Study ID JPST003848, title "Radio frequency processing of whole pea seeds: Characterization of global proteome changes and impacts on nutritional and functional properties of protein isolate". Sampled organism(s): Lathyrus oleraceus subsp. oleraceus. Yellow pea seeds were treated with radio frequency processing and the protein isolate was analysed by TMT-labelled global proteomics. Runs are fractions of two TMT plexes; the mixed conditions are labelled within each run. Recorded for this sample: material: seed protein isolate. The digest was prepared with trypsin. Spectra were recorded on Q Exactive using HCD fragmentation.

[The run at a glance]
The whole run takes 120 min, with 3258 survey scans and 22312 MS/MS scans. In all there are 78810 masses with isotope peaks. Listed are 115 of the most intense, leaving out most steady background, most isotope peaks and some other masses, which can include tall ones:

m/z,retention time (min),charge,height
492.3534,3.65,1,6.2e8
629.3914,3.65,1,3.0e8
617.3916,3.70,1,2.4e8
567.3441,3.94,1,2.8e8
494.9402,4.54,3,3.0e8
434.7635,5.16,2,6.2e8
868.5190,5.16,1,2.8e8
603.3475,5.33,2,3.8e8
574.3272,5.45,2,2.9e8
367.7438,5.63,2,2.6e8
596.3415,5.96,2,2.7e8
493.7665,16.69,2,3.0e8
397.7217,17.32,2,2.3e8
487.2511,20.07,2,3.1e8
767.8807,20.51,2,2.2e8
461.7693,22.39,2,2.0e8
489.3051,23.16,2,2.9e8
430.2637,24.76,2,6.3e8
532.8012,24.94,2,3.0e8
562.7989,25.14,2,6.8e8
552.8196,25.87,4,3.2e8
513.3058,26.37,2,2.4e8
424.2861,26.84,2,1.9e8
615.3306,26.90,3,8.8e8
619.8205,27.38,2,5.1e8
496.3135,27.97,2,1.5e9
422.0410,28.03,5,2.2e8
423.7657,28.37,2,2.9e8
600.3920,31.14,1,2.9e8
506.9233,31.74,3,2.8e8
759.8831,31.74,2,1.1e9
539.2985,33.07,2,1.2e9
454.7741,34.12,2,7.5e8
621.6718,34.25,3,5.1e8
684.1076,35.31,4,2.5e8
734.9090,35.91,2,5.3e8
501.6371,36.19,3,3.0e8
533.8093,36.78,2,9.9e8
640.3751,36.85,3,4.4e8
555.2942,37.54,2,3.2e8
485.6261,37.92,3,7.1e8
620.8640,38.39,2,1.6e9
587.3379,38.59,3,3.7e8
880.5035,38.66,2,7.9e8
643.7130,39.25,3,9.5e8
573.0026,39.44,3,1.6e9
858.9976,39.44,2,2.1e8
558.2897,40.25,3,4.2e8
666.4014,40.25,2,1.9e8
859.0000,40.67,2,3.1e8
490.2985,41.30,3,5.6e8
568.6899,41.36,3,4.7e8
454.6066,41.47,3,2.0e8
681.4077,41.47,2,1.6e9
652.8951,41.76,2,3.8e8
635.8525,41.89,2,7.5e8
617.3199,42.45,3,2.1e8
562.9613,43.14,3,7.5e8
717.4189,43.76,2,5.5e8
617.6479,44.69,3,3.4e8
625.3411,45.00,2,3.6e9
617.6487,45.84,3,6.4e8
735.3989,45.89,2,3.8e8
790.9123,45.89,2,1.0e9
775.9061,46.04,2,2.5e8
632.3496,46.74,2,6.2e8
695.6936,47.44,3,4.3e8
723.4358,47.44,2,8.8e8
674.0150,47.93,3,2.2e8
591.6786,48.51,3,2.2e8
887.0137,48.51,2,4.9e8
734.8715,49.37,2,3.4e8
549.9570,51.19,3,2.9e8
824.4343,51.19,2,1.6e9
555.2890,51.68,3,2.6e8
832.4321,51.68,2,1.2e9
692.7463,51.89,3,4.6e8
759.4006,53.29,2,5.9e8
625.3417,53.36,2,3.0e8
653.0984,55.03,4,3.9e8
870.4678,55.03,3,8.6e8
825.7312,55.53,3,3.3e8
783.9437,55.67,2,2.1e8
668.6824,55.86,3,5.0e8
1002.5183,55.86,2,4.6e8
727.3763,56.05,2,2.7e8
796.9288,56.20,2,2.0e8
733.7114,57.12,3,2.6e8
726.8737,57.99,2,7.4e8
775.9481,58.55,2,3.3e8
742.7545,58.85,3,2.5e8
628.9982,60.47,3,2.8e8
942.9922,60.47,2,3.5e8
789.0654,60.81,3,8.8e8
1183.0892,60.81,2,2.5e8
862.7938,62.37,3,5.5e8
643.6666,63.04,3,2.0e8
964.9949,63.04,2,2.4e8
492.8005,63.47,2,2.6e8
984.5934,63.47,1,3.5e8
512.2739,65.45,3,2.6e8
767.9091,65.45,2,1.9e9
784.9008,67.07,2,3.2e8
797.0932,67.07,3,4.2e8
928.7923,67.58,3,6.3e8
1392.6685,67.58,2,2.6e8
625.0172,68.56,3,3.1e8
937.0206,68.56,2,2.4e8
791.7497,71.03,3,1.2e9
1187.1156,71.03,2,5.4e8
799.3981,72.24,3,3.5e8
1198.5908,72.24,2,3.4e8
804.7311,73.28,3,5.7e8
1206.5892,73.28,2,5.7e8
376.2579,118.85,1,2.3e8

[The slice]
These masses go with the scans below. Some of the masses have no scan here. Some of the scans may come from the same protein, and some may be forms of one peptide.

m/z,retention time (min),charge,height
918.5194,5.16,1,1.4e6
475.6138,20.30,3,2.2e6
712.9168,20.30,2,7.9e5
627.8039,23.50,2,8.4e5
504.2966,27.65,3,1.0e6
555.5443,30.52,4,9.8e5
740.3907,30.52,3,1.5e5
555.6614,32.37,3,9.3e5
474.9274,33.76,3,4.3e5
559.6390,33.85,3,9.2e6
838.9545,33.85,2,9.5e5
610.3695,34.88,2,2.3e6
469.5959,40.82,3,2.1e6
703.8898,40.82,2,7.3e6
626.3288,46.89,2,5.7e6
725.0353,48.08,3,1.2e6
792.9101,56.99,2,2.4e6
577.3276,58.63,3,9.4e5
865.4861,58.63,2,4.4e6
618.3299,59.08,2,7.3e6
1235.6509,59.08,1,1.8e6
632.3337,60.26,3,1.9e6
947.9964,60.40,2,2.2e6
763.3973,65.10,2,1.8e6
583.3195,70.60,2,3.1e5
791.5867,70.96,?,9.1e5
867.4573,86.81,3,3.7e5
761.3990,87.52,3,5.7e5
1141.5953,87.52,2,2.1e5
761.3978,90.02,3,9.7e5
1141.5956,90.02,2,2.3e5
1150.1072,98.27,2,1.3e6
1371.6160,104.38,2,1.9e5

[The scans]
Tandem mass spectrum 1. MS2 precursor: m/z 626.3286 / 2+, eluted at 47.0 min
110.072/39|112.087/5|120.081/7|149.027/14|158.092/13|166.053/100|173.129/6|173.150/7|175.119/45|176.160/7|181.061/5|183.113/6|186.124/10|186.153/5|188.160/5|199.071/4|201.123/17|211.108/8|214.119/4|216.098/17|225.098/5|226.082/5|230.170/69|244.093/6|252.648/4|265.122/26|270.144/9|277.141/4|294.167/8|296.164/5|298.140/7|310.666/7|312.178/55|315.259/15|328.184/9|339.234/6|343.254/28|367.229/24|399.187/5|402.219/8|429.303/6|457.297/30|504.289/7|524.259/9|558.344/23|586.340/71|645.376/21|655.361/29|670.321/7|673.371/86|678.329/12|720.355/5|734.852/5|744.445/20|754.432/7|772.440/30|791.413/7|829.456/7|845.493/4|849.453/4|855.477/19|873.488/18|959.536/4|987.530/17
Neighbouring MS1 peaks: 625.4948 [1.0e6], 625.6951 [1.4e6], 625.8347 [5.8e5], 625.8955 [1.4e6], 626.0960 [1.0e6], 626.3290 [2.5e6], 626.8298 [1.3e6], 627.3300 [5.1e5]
Top candidate: (+229.16)-LNESVTNVM(+15.99)
Confidence: confident
Alternatives: none in contention
Annotation: 166.053 y1, 673.371 b4, 586.340 b3, 230.170 intact tag, 457.297 b2, 772.440 b5, 655.361 b4-18, 343.254 b1, 265.122 y2, 558.344 a3, 645.376 a4, 744.445 a5, 855.477 b6-18, 873.488 b6, 987.530 b7, 201.123 y2-64, 216.098 int(TN), 315.259 a1, 186.124 int(NV-28), 754.432 b5-18, 429.303 a2, 244.093 int(NE), 226.082 int(NE-18), 959.536 a7, 845.493 a6, 214.119 int(NV)

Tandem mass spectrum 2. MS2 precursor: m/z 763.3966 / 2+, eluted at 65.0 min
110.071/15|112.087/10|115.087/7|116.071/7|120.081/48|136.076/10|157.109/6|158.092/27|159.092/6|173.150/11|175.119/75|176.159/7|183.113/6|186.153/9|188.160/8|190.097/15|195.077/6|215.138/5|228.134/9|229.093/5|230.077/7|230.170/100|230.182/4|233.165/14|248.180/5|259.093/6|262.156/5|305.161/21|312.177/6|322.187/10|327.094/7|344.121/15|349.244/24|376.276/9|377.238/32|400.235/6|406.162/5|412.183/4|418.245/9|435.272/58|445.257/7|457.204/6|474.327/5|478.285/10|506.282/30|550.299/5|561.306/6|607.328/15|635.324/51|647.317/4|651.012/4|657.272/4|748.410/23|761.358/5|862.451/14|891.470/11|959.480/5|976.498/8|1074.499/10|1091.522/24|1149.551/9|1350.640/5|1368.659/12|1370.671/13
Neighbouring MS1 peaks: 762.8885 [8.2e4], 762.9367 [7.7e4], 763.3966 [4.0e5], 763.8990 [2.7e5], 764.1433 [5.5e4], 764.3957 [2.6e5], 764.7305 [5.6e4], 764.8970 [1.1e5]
Top candidate: (+229.16)-FEELNNDLFR
Confidence: confident
Alternatives: none in contention
Annotation: 230.170 intact tag, 175.119 y1, 435.272 y3, 635.324 b3, 120.081 immonium F, 377.238 b1, 506.282 b2, 158.092 y1-17, 1091.522 b7, 349.244 a1, 748.410 b4, 305.161 y2-17, 344.121 int(NND), 607.328 a3, 862.451 b5, 891.470 y7, 112.087 immonium R-17, 478.285 a2, 322.187 y2, 1074.499 b7-17, 1149.551 y9, 418.245 y3-17, 228.134 int(LN), 976.498 b6, 230.077 int(ND), 457.204 int(LNND), 259.093 int(EE), 157.109 y1-18, 761.358 y6-17, 550.299 y4, 229.093 int(NN), 647.317 y5-17

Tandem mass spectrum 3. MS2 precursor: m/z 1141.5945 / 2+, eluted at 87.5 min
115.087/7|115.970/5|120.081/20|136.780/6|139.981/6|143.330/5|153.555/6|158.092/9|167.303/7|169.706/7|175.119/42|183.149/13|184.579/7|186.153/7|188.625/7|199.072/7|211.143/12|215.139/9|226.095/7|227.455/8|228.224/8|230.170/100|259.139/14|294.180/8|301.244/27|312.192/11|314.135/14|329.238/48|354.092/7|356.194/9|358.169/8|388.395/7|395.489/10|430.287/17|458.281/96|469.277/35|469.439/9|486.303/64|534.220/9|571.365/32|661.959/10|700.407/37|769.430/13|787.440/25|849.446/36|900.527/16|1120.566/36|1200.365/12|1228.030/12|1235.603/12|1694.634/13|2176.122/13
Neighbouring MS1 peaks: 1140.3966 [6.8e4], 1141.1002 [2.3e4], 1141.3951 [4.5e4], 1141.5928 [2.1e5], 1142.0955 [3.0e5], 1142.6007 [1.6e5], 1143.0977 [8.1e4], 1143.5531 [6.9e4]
Top candidate: (+229.16)-VEIESLFDGVDFSEPLTR
Confidence: confident
Alternatives: none in contention
Annotation: 230.170 intact tag, 458.281 b2, 486.303 y4, 329.238 b1, 175.119 y1, 700.407 b4, 1120.566 y10, 849.446 y7, 469.277 y4-17, 571.365 b3, 301.244 a1, 787.440 b5, 120.081 immonium F, 430.287 a2, 900.527 b6, 314.135 int(SEP), 259.139 y2-17, 769.430 b5-18, 183.149 int(PL-28), 211.143 int(PL), 312.192 int(PLT), 215.139 int(LT), 158.092 y1-17, 294.180 int(PLT-18)

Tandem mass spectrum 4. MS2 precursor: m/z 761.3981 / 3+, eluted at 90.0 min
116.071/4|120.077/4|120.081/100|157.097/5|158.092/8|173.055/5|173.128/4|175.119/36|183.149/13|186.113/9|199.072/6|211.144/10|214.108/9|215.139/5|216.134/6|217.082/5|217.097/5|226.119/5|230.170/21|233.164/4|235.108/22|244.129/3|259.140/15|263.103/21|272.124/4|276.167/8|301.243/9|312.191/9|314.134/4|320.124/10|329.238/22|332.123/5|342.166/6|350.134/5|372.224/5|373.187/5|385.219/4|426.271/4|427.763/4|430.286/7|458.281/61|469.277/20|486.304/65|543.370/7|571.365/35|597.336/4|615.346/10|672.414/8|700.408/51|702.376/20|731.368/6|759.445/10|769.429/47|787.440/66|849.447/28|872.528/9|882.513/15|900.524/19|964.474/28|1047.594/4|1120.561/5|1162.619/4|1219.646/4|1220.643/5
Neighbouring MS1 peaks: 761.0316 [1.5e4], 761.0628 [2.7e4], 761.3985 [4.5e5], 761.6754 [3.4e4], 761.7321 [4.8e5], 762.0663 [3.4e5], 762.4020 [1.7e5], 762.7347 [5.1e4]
The same neutral mass as scan 3, in a different charge state, but 2 min later. Recurring here: scan 3's b3, b4, b5, b6, y1, y4, y7 and y10.
Top candidate: (+229.16)-VEIESLFDGVDFSEPLTR
Confidence: confident
Alternatives: none in contention
Annotation: 120.081 immonium F, 787.440 b5, 486.304 y4, 458.281 b2, 700.408 b4, 769.429 b5-18, 175.119 y1, 571.365 b3, 964.474 y8, 849.447 y7, 329.238 b1, 235.108 int(FS), 263.103 int(FD), 230.170 intact tag, 469.277 y4-17, 702.376 y6, 900.524 b6, 882.513 b6-18, 259.140 y2-17, 183.149 int(PL-28), 615.346 y5, 759.445 a5, 320.124 int(FDG), 211.144 int(PL), 312.191 int(PLT), 301.243 a1, 872.528 a6, 672.414 a4, 276.167 y2, 158.092 y1-17, 543.370 a3, 430.286 a2, 199.072 int(ES-18), 217.082 int(ES), 215.139 int(LT), 173.055 int(DG), 157.097 int(GV), 1120.561 y10, 1220.643 b9 iso1, 332.123 int(DFS-18), 372.224 y3-17, 350.134 int(DFS), 217.097 int(FS-18), 1047.594 b7, 272.124 int(DGV), 1162.619 b8, 597.336 y5-18, 1219.646 b9, 314.134 int(SEP)

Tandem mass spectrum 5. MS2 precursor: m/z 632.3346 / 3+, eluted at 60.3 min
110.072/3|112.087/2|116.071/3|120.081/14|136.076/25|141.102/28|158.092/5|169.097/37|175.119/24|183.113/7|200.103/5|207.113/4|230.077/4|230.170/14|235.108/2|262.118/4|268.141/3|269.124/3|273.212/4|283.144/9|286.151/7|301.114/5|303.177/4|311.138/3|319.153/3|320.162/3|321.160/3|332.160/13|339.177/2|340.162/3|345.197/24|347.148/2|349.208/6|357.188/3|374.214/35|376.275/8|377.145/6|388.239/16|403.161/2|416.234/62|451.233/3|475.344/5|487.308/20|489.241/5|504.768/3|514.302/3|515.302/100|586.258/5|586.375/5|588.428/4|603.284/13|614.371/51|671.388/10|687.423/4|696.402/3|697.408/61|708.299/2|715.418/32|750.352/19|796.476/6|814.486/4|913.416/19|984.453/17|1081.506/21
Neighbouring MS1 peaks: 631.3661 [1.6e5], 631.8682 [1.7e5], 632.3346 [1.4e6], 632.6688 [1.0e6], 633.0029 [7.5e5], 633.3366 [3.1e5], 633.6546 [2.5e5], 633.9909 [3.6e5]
Top candidate: (+229.16)-DAVVTVPAYFNDAQR
Confidence: confident
Alternatives: none in contention
Annotation: 515.302 b3, 416.234 b2, 697.408 b5-18, 614.371 b4, 169.097 int(PA), 374.214 y3, 715.418 b5, 141.102 int(PA-28), 136.076 immonium Y, 345.197 b1, 175.119 y1, 1081.506 y9, 487.308 a3, 750.352 y6, 913.416 y7, 984.453 y8, 388.239 a2, 120.081 immonium F, 230.170 intact tag, 603.284 y5, 332.160 int(PAY), 283.144 int(YF-28), 286.151 y2-17, 796.476 b6-18, 377.145 int(FND), 489.241 y4, 586.258 y5-17, 586.375 a4, 200.103 int(AQ), 158.092 y1-17, 301.114 int(NDA), 230.077 int(ND), 207.113 int(AY-28), 303.177 y2, 687.423 a5, 814.486 b6, 262.118 int(FN), 311.138 int(YF), 357.188 y3-17, 112.087 immonium R-17, 235.108 int(AY), 708.299 int(PAYFND)

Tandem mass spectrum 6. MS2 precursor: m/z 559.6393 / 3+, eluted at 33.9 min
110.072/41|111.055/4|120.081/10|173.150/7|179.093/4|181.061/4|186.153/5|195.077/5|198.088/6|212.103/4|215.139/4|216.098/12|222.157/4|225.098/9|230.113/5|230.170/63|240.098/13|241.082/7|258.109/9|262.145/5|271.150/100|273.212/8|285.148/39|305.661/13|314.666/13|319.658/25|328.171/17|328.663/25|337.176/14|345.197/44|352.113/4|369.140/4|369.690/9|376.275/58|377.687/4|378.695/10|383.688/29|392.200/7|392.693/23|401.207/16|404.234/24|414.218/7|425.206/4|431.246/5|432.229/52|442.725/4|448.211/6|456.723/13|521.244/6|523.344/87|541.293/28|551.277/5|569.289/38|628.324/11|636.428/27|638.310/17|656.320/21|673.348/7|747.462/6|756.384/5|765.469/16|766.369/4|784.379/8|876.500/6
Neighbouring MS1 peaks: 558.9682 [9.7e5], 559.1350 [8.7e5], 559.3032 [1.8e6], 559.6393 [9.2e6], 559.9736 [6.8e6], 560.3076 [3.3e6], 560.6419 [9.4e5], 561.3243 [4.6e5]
Top candidate: (+229.16)-DSHSQQEIFK(+229.16)
Confidence: confident
Alternatives: none in contention
Annotation: 523.344 y2, 230.170 intact tag, 376.275 y1, 432.229 b2, 345.197 b1, 110.072 immonium H, 285.148 b3^2, 569.289 b3, 383.688 b5-18^2, 541.293 a3, 636.428 y3, 328.663 b4^2, 319.658 b4-18^2, 404.234 a2, 392.693 b5^2, 656.320 b4, 638.310 b4-18, 765.469 y4, 240.098 int(QE-18), 456.723 b6^2, 216.098 int(SQ), 628.324 a4, 120.081 immonium F, 258.109 int(QE), 225.098 int(SH), 784.379 b5, 414.218 b2-18, 448.211 b6-17^2, 747.462 y4-18, 876.500 y5-17, 521.244 b7^2, 198.088 int(SQ-18), 551.277 b3-18, 230.113 int(QE-28), 756.384 a5, 766.369 b5-18

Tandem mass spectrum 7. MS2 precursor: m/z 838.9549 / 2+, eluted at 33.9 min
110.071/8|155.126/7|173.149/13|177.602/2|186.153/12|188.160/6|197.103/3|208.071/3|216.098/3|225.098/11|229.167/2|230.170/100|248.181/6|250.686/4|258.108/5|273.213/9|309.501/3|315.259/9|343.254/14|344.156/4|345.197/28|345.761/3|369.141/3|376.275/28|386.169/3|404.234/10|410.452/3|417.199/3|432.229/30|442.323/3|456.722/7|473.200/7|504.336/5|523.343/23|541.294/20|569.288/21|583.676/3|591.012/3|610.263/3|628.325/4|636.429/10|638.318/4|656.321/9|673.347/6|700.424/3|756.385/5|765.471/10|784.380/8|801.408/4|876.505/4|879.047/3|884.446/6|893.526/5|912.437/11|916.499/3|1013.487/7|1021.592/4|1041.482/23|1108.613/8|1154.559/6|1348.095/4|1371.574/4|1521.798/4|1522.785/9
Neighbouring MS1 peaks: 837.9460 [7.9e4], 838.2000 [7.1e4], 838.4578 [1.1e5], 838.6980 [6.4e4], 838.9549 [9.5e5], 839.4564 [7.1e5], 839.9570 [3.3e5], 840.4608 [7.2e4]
The same neutral mass as scan 6, at another charge and at about the same time. Recurring here: that scan's b3, b4, b5, b6^2, y1, y2, y3 and y4.
Top candidate: (+229.16)-DSHSQQEIFK(+229.16)
Confidence: confident
Alternatives: none in contention
Annotation: 230.170 intact tag, 432.229 b2, 345.197 b1, 376.275 y1, 523.343 y2, 1041.482 b7, 569.288 b3, 541.294 a3, 225.098 int(SH), 912.437 b6, 765.471 y4, 404.234 a2, 636.429 y3, 656.321 b4, 1108.613 y7, 784.380 b5, 110.071 immonium H, 473.200 int(SQQE), 456.722 b6^2, 1013.487 a7, 884.446 a6, 1154.559 b8, 756.385 a5, 893.526 y5, 258.108 int(QE), 628.325 a4, 876.505 y5-17, 344.156 int(SQQ), 1021.592 y6, 216.098 int(SQ), 197.103 int(SH-28), 386.169 int(QQE)

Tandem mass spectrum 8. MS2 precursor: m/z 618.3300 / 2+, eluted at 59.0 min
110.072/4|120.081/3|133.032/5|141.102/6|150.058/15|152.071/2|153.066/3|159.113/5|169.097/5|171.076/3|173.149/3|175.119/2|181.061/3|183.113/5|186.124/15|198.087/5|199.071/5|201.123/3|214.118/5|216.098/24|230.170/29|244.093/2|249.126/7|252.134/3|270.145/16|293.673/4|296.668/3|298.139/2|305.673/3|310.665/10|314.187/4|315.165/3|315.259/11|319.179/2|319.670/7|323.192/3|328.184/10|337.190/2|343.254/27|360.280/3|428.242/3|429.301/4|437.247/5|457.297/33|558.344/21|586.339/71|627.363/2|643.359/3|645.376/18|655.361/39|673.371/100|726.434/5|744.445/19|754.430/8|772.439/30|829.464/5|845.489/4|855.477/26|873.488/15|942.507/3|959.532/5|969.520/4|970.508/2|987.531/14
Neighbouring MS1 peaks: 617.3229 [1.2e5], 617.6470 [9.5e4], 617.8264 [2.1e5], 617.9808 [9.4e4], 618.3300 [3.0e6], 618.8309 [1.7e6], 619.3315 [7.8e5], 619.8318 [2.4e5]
Compared with scan 1, this peptide measures about 16.00 Da lighter. Recurring here: that scan's b1, b2, b3, b4, b5, b6 and b7. Shifted by that mass: that scan's y1 to 150.058, y2 to 249.126.
Top candidate: (+229.16)-LNESVTNVM
Confidence: confident
Alternatives: none in contention
Annotation: 673.371 b4, 586.339 b3, 655.361 b4-18, 457.297 b2, 772.439 b5, 230.170 intact tag, 343.254 b1, 855.477 b6-18, 216.098 int(TN), 558.344 a3, 744.445 a5, 645.376 a4, 150.058 y1, 873.488 b6, 186.124 int(NV-28), 987.531 b7, 315.259 a1, 754.430 b5-18, 249.126 y2, 198.087 int(TN-18), 183.113 int(VT-18), 214.118 int(NV), 959.532 a7, 845.489 a6, 429.301 a2, 969.520 b7-18, 201.123 int(VT), 315.165 int(VTN), 244.093 int(NE), 970.508 b7-17

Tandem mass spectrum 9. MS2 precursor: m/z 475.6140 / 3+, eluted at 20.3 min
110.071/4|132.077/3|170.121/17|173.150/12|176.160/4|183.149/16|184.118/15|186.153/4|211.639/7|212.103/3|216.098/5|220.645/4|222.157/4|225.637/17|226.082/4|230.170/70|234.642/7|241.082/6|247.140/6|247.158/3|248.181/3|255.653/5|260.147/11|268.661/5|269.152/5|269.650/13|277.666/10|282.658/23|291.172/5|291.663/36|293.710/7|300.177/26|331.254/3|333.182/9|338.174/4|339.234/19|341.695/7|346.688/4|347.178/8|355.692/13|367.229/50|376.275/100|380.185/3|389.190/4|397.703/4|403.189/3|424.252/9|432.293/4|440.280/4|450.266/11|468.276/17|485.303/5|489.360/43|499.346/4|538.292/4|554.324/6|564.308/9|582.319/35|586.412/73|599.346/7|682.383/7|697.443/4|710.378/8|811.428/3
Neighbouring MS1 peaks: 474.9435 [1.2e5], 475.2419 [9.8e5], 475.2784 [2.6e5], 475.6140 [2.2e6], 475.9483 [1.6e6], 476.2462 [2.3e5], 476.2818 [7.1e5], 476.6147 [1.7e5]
Top candidate: (+229.16)-HTNQEPIK(+229.16)
Confidence: confident
Alternatives: none in contention
Annotation: 376.275 y1, 586.412 y3, 230.170 intact tag, 367.229 b1, 489.360 y2, 291.663 b3^2, 582.319 b3, 282.658 b3-18^2, 339.234 a1, 468.276 b2, 225.637 b2-18^2, 184.118 b1^2, 355.692 b4^2, 450.266 b2-18, 564.308 b3-18, 710.378 b4, 347.178 b4-17^2, 234.642 b2^2, 293.710 y3^2, 682.383 a4, 554.324 a3, 216.098 int(TN), 110.071 immonium H, 697.443 y4-18, 440.280 a2, 346.688 b4-18^2

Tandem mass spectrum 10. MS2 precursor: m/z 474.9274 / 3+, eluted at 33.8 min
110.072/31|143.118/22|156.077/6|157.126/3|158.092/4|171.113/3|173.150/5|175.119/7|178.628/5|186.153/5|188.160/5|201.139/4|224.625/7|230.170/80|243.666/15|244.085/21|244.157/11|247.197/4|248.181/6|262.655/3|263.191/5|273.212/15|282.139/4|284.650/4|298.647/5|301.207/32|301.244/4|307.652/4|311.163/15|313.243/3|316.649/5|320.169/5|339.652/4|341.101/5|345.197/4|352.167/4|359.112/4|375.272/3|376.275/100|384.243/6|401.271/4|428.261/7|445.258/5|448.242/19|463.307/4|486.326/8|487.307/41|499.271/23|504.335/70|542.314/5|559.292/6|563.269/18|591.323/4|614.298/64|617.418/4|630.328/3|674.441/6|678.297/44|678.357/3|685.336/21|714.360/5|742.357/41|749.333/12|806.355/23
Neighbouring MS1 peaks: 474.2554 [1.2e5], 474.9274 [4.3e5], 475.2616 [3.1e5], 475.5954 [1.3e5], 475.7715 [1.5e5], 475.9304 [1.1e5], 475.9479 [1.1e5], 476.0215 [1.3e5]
Top candidate: (+229.16)-AM(+15.99)DDAGLQK(+229.16)
Confidence: confident
Alternatives: none in contention
Annotation: 376.275 y1, 230.170 intact tag, 504.335 y2, 614.298 b4-64, 678.297 b4, 487.307 y2-17, 742.357 b6-64, 301.207 b1, 499.271 b3-64, 806.355 b6, 143.118 int(GL-28), 685.336 b5-64, 448.242 b2, 563.269 b3, 273.212 a1, 749.333 b5, 244.157 y2-17^2, 486.326 y2-18, 384.243 b2-64, 674.441 y4, 617.418 y3, 171.113 int(GL)

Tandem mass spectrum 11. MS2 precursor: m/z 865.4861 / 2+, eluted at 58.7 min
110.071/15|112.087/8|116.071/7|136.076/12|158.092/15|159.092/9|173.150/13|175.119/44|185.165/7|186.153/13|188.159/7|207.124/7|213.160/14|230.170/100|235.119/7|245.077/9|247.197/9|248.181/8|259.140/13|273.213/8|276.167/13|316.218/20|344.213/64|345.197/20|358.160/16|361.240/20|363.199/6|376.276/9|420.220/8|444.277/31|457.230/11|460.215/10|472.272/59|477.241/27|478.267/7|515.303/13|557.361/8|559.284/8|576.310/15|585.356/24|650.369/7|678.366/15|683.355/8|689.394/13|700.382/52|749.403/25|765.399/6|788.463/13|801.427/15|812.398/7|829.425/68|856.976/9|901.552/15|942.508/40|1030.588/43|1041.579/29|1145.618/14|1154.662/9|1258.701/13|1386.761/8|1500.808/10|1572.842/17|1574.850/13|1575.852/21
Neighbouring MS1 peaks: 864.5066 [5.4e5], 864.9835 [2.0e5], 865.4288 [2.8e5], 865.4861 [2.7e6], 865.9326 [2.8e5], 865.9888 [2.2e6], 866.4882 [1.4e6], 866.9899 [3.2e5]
Top candidate: (+229.16)-NQIDEIVLVGGSTR
Confidence: confident
Alternatives: none in contention
Annotation: 230.170 intact tag, 829.425 b5, 344.213 b1, 472.272 b2, 700.382 b4, 175.119 y1, 1030.588 y10, 942.508 b6, 444.277 a2, 1041.579 b7, 477.241 y5, 585.356 b3, 345.197 y7^2, 316.218 a1, 358.160 int(IDE), 158.092 y1-17, 901.552 y9, 576.310 y6, 801.427 a5, 213.160 int(IV), 1145.618 y11, 1258.701 y12, 276.167 y2, 689.394 y7, 259.140 y2-17, 788.463 y8, 457.230 int(DEIV), 460.215 y5-17, 856.976 precursor-17^2, 245.077 int(DE), 1154.662 b8, 1386.761 y13, 557.361 a3, 559.284 y6-17, 683.355 b4-17, 420.220 y4, 112.087 immonium R-17, 185.165 int(IV-28), 812.398 b5-17, 363.199 y3

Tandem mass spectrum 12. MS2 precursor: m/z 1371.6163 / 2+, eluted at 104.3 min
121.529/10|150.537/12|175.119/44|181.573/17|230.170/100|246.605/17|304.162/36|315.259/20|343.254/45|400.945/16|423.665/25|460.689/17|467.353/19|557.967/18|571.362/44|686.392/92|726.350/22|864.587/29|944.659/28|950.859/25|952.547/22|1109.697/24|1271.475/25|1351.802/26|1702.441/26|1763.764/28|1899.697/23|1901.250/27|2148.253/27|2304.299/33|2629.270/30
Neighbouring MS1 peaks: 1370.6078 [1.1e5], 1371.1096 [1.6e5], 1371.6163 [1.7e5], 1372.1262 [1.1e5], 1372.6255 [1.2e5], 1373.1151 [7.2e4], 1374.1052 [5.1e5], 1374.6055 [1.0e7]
Top candidate: unknown

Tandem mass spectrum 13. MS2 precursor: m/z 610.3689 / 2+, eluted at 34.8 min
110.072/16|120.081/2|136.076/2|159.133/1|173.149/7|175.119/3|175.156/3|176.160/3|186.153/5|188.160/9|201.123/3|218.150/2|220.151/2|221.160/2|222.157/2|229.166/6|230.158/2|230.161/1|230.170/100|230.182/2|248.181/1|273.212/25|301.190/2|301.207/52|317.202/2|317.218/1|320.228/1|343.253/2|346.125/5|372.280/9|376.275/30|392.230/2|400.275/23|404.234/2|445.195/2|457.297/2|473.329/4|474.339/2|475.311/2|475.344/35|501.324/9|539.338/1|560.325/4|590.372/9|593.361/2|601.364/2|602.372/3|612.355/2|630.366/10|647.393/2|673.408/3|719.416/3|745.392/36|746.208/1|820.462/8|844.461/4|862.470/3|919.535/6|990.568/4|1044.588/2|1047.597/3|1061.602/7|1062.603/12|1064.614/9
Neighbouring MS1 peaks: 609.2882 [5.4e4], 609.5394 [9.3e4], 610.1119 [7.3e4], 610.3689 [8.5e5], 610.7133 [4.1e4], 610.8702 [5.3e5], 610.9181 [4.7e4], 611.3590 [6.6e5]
Top candidate: (+229.16)-AVTEDVK(+229.16)
Confidence: confident
Alternatives: none in contention
Annotation: 230.170 intact tag, 301.207 b1, 745.392 b5, 475.344 y2, 376.275 y1, 273.212 a1, 400.275 b2, 630.366 b4, 590.372 y3, 501.324 b3, 372.280 a2, 820.462 y5, 919.535 y6, 346.125 int(TED), 473.329 a3, 844.461 b6, 719.416 y4, 602.372 a4, 201.123 int(VT), 445.195 int(VTED), 601.364 precursor-18^2, 612.355 b4-18

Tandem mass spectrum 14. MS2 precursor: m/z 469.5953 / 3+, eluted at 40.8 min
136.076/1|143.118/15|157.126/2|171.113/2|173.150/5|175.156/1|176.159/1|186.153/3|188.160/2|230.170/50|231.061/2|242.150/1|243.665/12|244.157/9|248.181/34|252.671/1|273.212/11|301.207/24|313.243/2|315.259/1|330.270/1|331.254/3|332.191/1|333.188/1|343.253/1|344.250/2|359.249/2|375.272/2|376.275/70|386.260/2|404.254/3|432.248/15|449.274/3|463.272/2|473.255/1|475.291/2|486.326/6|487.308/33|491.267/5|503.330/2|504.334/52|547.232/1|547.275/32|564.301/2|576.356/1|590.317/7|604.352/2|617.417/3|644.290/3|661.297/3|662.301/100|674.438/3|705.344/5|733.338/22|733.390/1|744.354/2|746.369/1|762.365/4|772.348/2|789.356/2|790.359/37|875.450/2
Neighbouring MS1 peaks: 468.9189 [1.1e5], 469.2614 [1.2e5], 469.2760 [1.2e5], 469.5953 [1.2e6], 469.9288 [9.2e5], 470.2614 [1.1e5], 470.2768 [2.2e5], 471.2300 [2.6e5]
Compared with scan 10, this peptide measures about 16.00 Da lighter. Recurring here: that scan's b1, y1, y2, y3 and y4. Moved by the same mass: scan 10's b2 to 432.248, b3 to 547.275, b4 to 662.301, b5 to 733.338, b6 to 790.359.
Top candidate: (+229.16)-AMDDAGLQK(+229.16)
Confidence: confident
Alternatives: none in contention
Annotation: 662.301 b4, 376.275 y1, 504.334 y2, 230.170 intact tag, 790.359 b6, 487.308 y2-17, 547.275 b3, 301.207 b1, 733.338 b5, 143.118 int(GL-28), 432.248 b2, 273.212 a1, 244.157 y2-17^2, 486.326 y2-18, 705.344 a5, 762.365 a6, 404.254 a2, 644.290 b4-18, 617.417 y3, 674.438 y4, 171.113 int(GL), 231.061 int(DD), 359.249 y1-17, 772.348 b6-18, 242.150 int(LQ), 252.671 y2^2

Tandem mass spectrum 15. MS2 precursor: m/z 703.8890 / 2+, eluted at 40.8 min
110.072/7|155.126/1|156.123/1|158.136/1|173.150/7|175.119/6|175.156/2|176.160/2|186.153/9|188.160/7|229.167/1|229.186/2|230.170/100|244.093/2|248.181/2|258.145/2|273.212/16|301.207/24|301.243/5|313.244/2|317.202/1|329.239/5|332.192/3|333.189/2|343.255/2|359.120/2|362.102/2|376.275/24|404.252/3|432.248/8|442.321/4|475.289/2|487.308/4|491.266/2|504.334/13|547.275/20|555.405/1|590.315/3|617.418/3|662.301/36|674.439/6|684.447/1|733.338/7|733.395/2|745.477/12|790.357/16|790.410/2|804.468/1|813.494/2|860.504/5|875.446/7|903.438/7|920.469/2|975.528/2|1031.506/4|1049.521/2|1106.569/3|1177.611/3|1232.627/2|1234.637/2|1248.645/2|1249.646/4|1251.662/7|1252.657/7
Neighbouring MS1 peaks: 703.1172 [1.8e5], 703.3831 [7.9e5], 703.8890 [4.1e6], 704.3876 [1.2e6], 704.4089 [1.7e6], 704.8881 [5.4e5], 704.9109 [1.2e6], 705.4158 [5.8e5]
Same neutral mass as scan 14, at another charge and at about the same time. Recurring here: scan 14's b3, b4, b5, b6, y1, y2, y3 and y4.
Top candidate: (+229.16)-AMDDAGLQK(+229.16)
Confidence: confident
Alternatives: none in contention
Annotation: 230.170 intact tag, 662.301 b4, 301.207 b1, 376.275 y1, 547.275 b3, 790.357 b6, 273.212 a1, 504.334 y2, 745.477 y5, 432.248 b2, 875.446 a7, 903.438 b7, 733.338 b5, 674.439 y4, 860.504 y6, 1031.506 b8, 487.308 y2-17, 404.252 a2, 617.418 y3, 1106.569 y8, 359.120 int(DDAG), 362.102 int(MDD), 975.528 y7, 244.093 int(DAG)

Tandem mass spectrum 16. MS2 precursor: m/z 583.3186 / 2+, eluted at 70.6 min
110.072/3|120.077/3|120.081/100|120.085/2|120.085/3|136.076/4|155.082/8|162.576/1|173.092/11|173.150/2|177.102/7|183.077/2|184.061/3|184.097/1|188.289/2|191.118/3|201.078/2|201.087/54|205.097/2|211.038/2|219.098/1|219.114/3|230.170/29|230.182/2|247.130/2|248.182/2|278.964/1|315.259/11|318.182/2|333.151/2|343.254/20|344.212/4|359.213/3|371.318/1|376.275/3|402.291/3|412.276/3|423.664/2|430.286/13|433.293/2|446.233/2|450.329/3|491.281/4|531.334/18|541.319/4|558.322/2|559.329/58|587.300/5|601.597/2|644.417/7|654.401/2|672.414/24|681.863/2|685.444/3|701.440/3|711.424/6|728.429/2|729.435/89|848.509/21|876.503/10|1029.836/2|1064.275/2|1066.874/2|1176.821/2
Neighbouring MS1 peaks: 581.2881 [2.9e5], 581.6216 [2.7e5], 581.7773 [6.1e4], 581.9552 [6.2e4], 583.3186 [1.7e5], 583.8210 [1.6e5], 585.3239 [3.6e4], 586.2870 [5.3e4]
Top candidate: (+229.16)-LSELGFAEA
Confidence: confident
Alternatives: none in contention
Annotation: 120.081 immonium F, 729.435 b5, 559.329 b3, 201.087 y2-18, 230.170 intact tag, 672.414 b4, 848.509 a6, 343.254 b1, 531.334 a3, 430.286 b2, 315.259 a1, 876.503 b6, 644.417 a4, 177.102 int(GF-28), 711.424 b5-18, 541.319 b3-18, 701.440 a5, 412.276 b2-18, 402.291 a2, 191.118 int(FA-28), 219.114 int(FA), 205.097 int(GF), 654.401 b4-18, 318.182 int(LGF), 219.098 y2

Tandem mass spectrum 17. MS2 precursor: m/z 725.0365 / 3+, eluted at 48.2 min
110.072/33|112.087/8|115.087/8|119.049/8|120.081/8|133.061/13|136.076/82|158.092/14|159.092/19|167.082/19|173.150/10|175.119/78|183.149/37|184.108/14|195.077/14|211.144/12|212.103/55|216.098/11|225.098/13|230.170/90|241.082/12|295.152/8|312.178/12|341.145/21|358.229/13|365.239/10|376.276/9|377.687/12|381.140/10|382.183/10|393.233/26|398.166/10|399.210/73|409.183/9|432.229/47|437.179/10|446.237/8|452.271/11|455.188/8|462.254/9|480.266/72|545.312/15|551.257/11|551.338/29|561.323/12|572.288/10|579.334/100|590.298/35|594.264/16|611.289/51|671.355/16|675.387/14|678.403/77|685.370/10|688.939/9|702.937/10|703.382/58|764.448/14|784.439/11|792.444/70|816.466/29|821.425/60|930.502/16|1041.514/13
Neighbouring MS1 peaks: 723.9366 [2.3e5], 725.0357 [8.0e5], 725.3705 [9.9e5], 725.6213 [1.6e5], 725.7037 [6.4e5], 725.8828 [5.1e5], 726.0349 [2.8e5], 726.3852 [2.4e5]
Top candidate: (+229.16)-YSVVNPNEGYPLPDSHR
Confidence: confident
Alternatives: none in contention
Annotation: 579.334 b3, 230.170 intact tag, 136.076 immonium Y, 175.119 y1, 678.403 b4, 399.210 y3, 480.266 b2, 792.444 b5, 821.425 y7, 212.103 int(NP), 611.289 y5, 183.149 int(PL-28), 110.072 immonium H, 551.338 a3, 393.233 b1, 341.145 int(PNE), 594.264 y5-17, 158.092 y1-17, 184.108 int(NP-28), 764.448 a5, 1041.514 y9, 225.098 int(SH), 211.144 int(PL), 312.178 y2, 561.323 b3-18, 452.271 a2, 398.166 int(PNEG), 382.183 y3-17, 365.239 a1, 437.179 int(PDSH), 462.254 b2-18, 455.188 int(NPNE), 295.152 y2-17, 112.087 immonium R-17

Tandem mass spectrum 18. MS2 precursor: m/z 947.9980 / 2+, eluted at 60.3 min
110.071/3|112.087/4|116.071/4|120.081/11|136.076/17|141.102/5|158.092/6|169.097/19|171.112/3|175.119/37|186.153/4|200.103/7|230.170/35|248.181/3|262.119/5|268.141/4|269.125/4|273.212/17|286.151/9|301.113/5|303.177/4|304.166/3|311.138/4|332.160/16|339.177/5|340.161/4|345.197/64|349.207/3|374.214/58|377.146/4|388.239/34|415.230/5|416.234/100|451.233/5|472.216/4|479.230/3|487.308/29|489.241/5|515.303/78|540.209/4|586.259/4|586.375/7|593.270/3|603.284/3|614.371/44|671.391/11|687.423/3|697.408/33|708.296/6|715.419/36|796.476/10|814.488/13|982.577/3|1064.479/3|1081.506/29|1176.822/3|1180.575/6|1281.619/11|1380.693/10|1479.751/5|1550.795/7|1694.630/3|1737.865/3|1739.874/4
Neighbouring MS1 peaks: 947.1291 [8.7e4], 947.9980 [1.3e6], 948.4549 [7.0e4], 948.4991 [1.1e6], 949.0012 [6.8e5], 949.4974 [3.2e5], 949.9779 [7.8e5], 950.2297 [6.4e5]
The same neutral mass as scan 5, at another charge and at about the same time. The peaks in common include scan 5's b5, b6, y1, y2, y3, y4, y5 and y9.
Top candidate: (+229.16)-DAVVTVPAYFNDAQR
Confidence: confident
Alternatives: none in contention
Annotation: 416.234 b2, 515.303 b3, 345.197 b1, 374.214 y3, 614.371 b4, 175.119 y1, 715.419 b5, 230.170 intact tag, 388.239 a2, 697.408 b5-18, 1081.506 y9, 487.308 a3, 169.097 int(PA), 136.076 immonium Y, 332.160 int(PAY), 814.488 b6, 120.081 immonium F, 1281.619 y11, 1380.693 y12, 796.476 b6-18, 286.151 y2-17, 1550.795 y14, 586.375 a4, 200.103 int(AQ), 158.092 y1-17, 1180.575 y10, 708.296 int(PAYFND), 301.113 int(NDA), 262.119 int(FN), 1479.751 y13, 489.241 y4, 141.102 int(PA-28), 472.216 y4-17, 540.209 int(YFND), 377.146 int(FND), 303.177 y2, 311.138 int(YF), 586.259 y5-17, 112.087 immonium R-17, 479.230 int(PAYF), 687.423 a5, 982.577 b8, 603.284 y5, 593.270 int(PAYFN), 1064.479 y9-17, 171.112 int(AV)

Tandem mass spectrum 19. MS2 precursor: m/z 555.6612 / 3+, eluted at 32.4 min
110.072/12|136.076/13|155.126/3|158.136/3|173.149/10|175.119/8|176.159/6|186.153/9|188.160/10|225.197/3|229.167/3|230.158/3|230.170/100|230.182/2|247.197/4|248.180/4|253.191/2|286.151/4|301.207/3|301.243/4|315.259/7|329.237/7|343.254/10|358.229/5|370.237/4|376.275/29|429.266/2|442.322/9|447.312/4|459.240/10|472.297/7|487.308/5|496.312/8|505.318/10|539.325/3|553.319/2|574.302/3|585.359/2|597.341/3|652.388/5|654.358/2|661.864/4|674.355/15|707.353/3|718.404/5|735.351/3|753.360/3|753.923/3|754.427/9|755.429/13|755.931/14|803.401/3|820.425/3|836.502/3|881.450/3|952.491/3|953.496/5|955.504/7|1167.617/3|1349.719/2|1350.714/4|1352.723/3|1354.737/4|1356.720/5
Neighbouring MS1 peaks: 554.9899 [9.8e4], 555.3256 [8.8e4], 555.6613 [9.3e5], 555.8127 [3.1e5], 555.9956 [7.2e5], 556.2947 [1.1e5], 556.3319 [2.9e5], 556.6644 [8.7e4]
Top candidate: (+229.16)-LESDEK(+229.16)EK(+229.16)
Confidence: confident
Alternatives: none in contention
Annotation: 230.170 intact tag, 376.275 y1, 674.355 b4, 343.254 b1, 505.318 y2, 496.312 y4^2, 472.297 b2, 315.259 a1, 487.308 y2-18, 661.864 y7^2, 803.401 b5, 597.341 y6^2

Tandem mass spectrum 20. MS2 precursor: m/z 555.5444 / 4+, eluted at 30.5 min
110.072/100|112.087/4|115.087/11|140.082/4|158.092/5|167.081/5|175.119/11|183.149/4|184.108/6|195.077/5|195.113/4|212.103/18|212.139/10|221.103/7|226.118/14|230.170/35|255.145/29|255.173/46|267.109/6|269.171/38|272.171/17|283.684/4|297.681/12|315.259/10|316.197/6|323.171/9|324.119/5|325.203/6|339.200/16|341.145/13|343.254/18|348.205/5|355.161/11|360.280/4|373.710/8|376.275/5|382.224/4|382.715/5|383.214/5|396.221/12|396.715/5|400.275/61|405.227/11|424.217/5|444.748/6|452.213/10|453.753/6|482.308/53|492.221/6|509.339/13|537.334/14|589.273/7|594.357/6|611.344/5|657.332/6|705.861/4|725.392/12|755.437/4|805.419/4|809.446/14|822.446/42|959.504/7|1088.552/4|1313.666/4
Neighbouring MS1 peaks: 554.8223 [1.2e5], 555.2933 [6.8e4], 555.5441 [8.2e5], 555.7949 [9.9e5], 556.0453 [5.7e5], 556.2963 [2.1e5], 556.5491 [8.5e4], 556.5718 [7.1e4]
Top candidate: (+229.16)-LGHGTNPPQEHPNEPLPR
Confidence: confident
Alternatives: none in contention
Annotation: 110.072 immonium H, 400.275 b2, 482.308 y4, 822.446 y7, 269.171 b3^2, 230.170 intact tag, 255.145 y2-17, 212.103 int(NP), 343.254 b1, 272.171 y2, 339.200 b5-18^2, 226.118 int(PQ), 537.334 b3, 809.446 b6, 341.145 int(PNE), 509.339 a3, 725.392 y6, 396.221 b6-18^2, 297.681 b4^2, 355.161 int(PQE), 405.227 b6^2, 175.119 y1, 315.259 a1, 452.213 int(PPQE), 323.171 int(PPQ), 589.273 int(PPQEH), 959.504 y8, 184.108 int(NP-28), 492.221 int(PQEH), 453.753 b7^2, 657.332 y11^2, 444.748 b7-18^2, 594.357 b4, 267.109 int(EH), 158.092 y1-17, 396.715 b6-17^2, 348.205 b5^2, 1088.552 y9, 805.419 y7-17, 705.861 y12^2, 195.113 int(PP), 1313.666 y11, 112.087 immonium R-17

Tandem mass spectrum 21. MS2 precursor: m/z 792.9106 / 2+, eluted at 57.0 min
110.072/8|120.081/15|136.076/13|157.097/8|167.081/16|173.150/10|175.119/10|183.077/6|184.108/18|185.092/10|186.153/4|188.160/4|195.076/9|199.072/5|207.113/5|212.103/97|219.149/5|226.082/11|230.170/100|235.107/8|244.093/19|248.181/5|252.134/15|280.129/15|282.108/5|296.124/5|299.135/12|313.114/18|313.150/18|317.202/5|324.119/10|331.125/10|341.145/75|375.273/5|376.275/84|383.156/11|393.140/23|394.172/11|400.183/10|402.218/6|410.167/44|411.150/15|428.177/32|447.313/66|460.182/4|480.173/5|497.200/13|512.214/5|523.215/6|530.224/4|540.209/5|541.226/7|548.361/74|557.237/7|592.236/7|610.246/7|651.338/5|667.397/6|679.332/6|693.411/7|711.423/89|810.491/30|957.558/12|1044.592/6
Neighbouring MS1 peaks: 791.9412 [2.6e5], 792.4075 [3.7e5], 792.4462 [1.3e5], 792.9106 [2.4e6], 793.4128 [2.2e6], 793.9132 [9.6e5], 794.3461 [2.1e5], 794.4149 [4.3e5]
Top candidate: (+42.01)-ASPNESFVYTAK(+229.16)
Confidence: confident
Alternatives: none in contention
Annotation: 230.170 intact tag, 711.423 y4, 376.275 y1, 341.145 int(PNE), 548.361 y3, 447.313 y2, 428.177 int(SPNE), 810.491 y5, 313.114 int(NES-18), 280.129 b3-18, 120.081 immonium F, 136.076 immonium Y, 957.558 y6, 299.135 int(SPN), 394.172 b4-18, 331.125 int(NES), 693.411 y4-18, 541.226 b5, 610.246 b6-18, 1044.592 y7, 523.215 b5-18, 183.077 b2-18

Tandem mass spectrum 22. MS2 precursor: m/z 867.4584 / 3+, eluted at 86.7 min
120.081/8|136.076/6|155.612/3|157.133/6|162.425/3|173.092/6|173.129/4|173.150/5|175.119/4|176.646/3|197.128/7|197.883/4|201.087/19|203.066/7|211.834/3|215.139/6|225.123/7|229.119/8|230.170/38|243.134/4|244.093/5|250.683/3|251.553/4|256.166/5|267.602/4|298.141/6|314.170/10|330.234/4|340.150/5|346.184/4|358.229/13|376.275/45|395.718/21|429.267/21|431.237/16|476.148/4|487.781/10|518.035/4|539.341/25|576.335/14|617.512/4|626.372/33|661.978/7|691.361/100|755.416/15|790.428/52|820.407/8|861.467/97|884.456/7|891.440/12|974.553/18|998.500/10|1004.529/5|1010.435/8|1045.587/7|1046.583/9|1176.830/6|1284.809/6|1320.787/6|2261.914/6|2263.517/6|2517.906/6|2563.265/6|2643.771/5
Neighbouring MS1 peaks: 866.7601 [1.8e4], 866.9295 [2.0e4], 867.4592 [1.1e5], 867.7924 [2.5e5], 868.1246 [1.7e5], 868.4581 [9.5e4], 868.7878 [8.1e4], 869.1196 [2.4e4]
Top candidate: (+229.16)-QAFDVAIAELDSLNEESYK(+229.16)
Confidence: confident
Alternatives: none in contention
Annotation: 691.361 b4, 861.467 b6, 790.428 b5, 376.275 y1, 230.170 intact tag, 626.372 y3, 539.341 y2, 429.267 b2, 201.087 int(AE), 974.553 b7, 755.416 y4, 576.335 b3, 358.229 b1, 998.500 y6, 314.170 int(IAE), 1046.583 b8 iso1, 120.081 immonium F, 229.119 int(LD), 203.066 int(DS), 1045.587 b8, 225.123 int(EL-18), 884.456 y5, 215.139 int(EL-28), 173.092 int(AE-28), 136.076 immonium Y, 244.093 int(NE), 256.166 int(AIA), 330.234 a1, 243.134 int(EL)

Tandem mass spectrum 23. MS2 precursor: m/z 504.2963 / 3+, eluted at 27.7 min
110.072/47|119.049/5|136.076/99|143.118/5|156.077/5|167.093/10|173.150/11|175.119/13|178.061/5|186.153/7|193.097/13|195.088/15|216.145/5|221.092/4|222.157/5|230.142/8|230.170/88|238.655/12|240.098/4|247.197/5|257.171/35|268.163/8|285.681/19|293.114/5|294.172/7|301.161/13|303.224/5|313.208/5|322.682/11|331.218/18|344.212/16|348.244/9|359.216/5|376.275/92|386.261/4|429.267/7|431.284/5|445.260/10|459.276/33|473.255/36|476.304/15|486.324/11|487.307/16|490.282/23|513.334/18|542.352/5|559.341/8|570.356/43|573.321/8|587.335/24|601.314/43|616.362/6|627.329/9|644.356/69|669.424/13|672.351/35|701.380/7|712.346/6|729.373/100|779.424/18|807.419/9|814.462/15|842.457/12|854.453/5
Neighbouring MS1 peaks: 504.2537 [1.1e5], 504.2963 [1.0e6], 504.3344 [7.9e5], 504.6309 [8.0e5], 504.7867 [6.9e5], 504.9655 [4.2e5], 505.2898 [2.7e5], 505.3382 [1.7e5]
Top candidate: (+229.16)-NEQAGIVGHK(+229.16)
Confidence: confident
Alternatives: none in contention
Annotation: 729.373 b5, 376.275 y1, 230.170 intact tag, 644.356 a4, 110.072 immonium H, 601.314 b3, 570.356 y3, 473.255 b2, 672.351 b4, 257.171 y2^2, 285.681 y3^2, 513.334 y2, 344.212 b1, 814.462 a6, 195.088 int(GH), 669.424 y4, 842.457 b6, 167.093 int(GH-28), 445.260 a2, 573.321 a3, 701.380 a5, 712.346 b5-17

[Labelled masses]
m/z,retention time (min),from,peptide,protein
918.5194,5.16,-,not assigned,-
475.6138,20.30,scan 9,(+229.16)-HTNQEPIK(+229.16),SMP domain-containing protein (A0A9D4WHP1)
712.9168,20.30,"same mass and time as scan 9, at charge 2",(+229.16)-HTNQEPIK(+229.16),SMP domain-containing protein (A0A9D4WHP1)
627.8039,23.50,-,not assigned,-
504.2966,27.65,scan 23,(+229.16)-NEQAGIVGHK(+229.16),SMP domain-containing protein (A0A9D4WHP1)
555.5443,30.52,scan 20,(+229.16)-LGHGTNPPQEHPNEPLPR,Uncharacterized protein (A0A9D4X1Z9)
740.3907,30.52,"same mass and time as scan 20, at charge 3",(+229.16)-LGHGTNPPQEHPNEPLPR,Uncharacterized protein (A0A9D4X1Z9)
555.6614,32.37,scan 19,(+229.16)-LESDEK(+229.16)EK(+229.16),Luminal-binding protein 4 (A0A9D4ZUW7)
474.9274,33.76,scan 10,(+229.16)-AM(+15.99)DDAGLQK(+229.16),Luminal-binding protein 4 (A0A9D4ZUW7)
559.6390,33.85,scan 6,(+229.16)-DSHSQQEIFK(+229.16),DUF7733 domain-containing protein (A0A9D4WNB4)
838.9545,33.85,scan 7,(+229.16)-DSHSQQEIFK(+229.16),DUF7733 domain-containing protein (A0A9D4WNB4)
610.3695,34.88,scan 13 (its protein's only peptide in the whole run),(+229.16)-AVTEDVK(+229.16),26S proteasome complex subunit SEM1 (A0A9D4WSP7) (rests on one peptide)
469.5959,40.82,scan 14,(+229.16)-AMDDAGLQK(+229.16),Luminal-binding protein 4 (A0A9D4ZUW7)
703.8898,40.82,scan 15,(+229.16)-AMDDAGLQK(+229.16),Luminal-binding protein 4 (A0A9D4ZUW7)
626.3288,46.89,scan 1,(+229.16)-LNESVTNVM(+15.99),SMP domain-containing protein (A0A9D4WHP1)
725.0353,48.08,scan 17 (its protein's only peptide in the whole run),(+229.16)-YSVVNPNEGYPLPDSHR,GOLD domain-containing protein (A0A9D4ZZ32) (rests on one peptide)
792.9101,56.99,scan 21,(+42.01)-ASPNESFVYTAK(+229.16),"14-3-3-like protein GF14-C, variant 2 (A0A9D5H0E7)"
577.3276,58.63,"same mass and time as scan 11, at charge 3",(+229.16)-NQIDEIVLVGGSTR,Luminal-binding protein 4 (A0A9D4ZUW7)
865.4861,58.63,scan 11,(+229.16)-NQIDEIVLVGGSTR,Luminal-binding protein 4 (A0A9D4ZUW7)
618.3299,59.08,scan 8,(+229.16)-LNESVTNVM,SMP domain-containing protein (A0A9D4WHP1)
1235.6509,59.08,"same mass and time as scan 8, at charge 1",(+229.16)-LNESVTNVM,SMP domain-containing protein (A0A9D4WHP1)
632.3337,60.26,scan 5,(+229.16)-DAVVTVPAYFNDAQR,Luminal-binding protein 4 (A0A9D4ZUW7)
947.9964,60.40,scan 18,(+229.16)-DAVVTVPAYFNDAQR,Luminal-binding protein 4 (A0A9D4ZUW7)
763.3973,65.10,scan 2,(+229.16)-FEELNNDLFR,Luminal-binding protein 4 (A0A9D4ZUW7)
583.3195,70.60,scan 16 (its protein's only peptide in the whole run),(+229.16)-LSELGFAEA,APX1 (rests on one peptide)
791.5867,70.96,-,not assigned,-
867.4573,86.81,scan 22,(+229.16)-QAFDVAIAELDSLNEESYK(+229.16),"14-3-3-like protein GF14-C, variant 2 (A0A9D5H0E7)"
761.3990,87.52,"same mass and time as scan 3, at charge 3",(+229.16)-VEIESLFDGVDFSEPLTR,Luminal-binding protein 4 (A0A9D4ZUW7)
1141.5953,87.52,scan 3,(+229.16)-VEIESLFDGVDFSEPLTR,Luminal-binding protein 4 (A0A9D4ZUW7)
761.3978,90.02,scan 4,(+229.16)-VEIESLFDGVDFSEPLTR,Luminal-binding protein 4 (A0A9D4ZUW7)
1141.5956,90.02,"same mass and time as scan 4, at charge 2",(+229.16)-VEIESLFDGVDFSEPLTR,Luminal-binding protein 4 (A0A9D4ZUW7)
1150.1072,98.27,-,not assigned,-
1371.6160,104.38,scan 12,not assigned,-

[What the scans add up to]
- Scans 1, 8, 9 and 23: 3 peptides of SMP domain-containing protein (KIW84_065611, A0A9D4WHP1). These scans cover residues 9-16, 67-76 and 251-259 of its 259 residues.
- Scans 2, 3, 4, 5, 10, 11, 14, 15, 18 and 19: 6 peptides of Luminal-binding protein 4 (KIW84_070677, A0A9D4ZUW7). These scans cover residues 233-247, 373-390, 393-402, 411-433 and 654-661 of its 728 residues.
- Scans 21 and 22: 2 peptides of 14-3-3-like protein GF14-C, variant 2 (KIW84_015278, A0A9D5H0E7). These scans cover residues 2-13 and 197-215 of its 257 residues.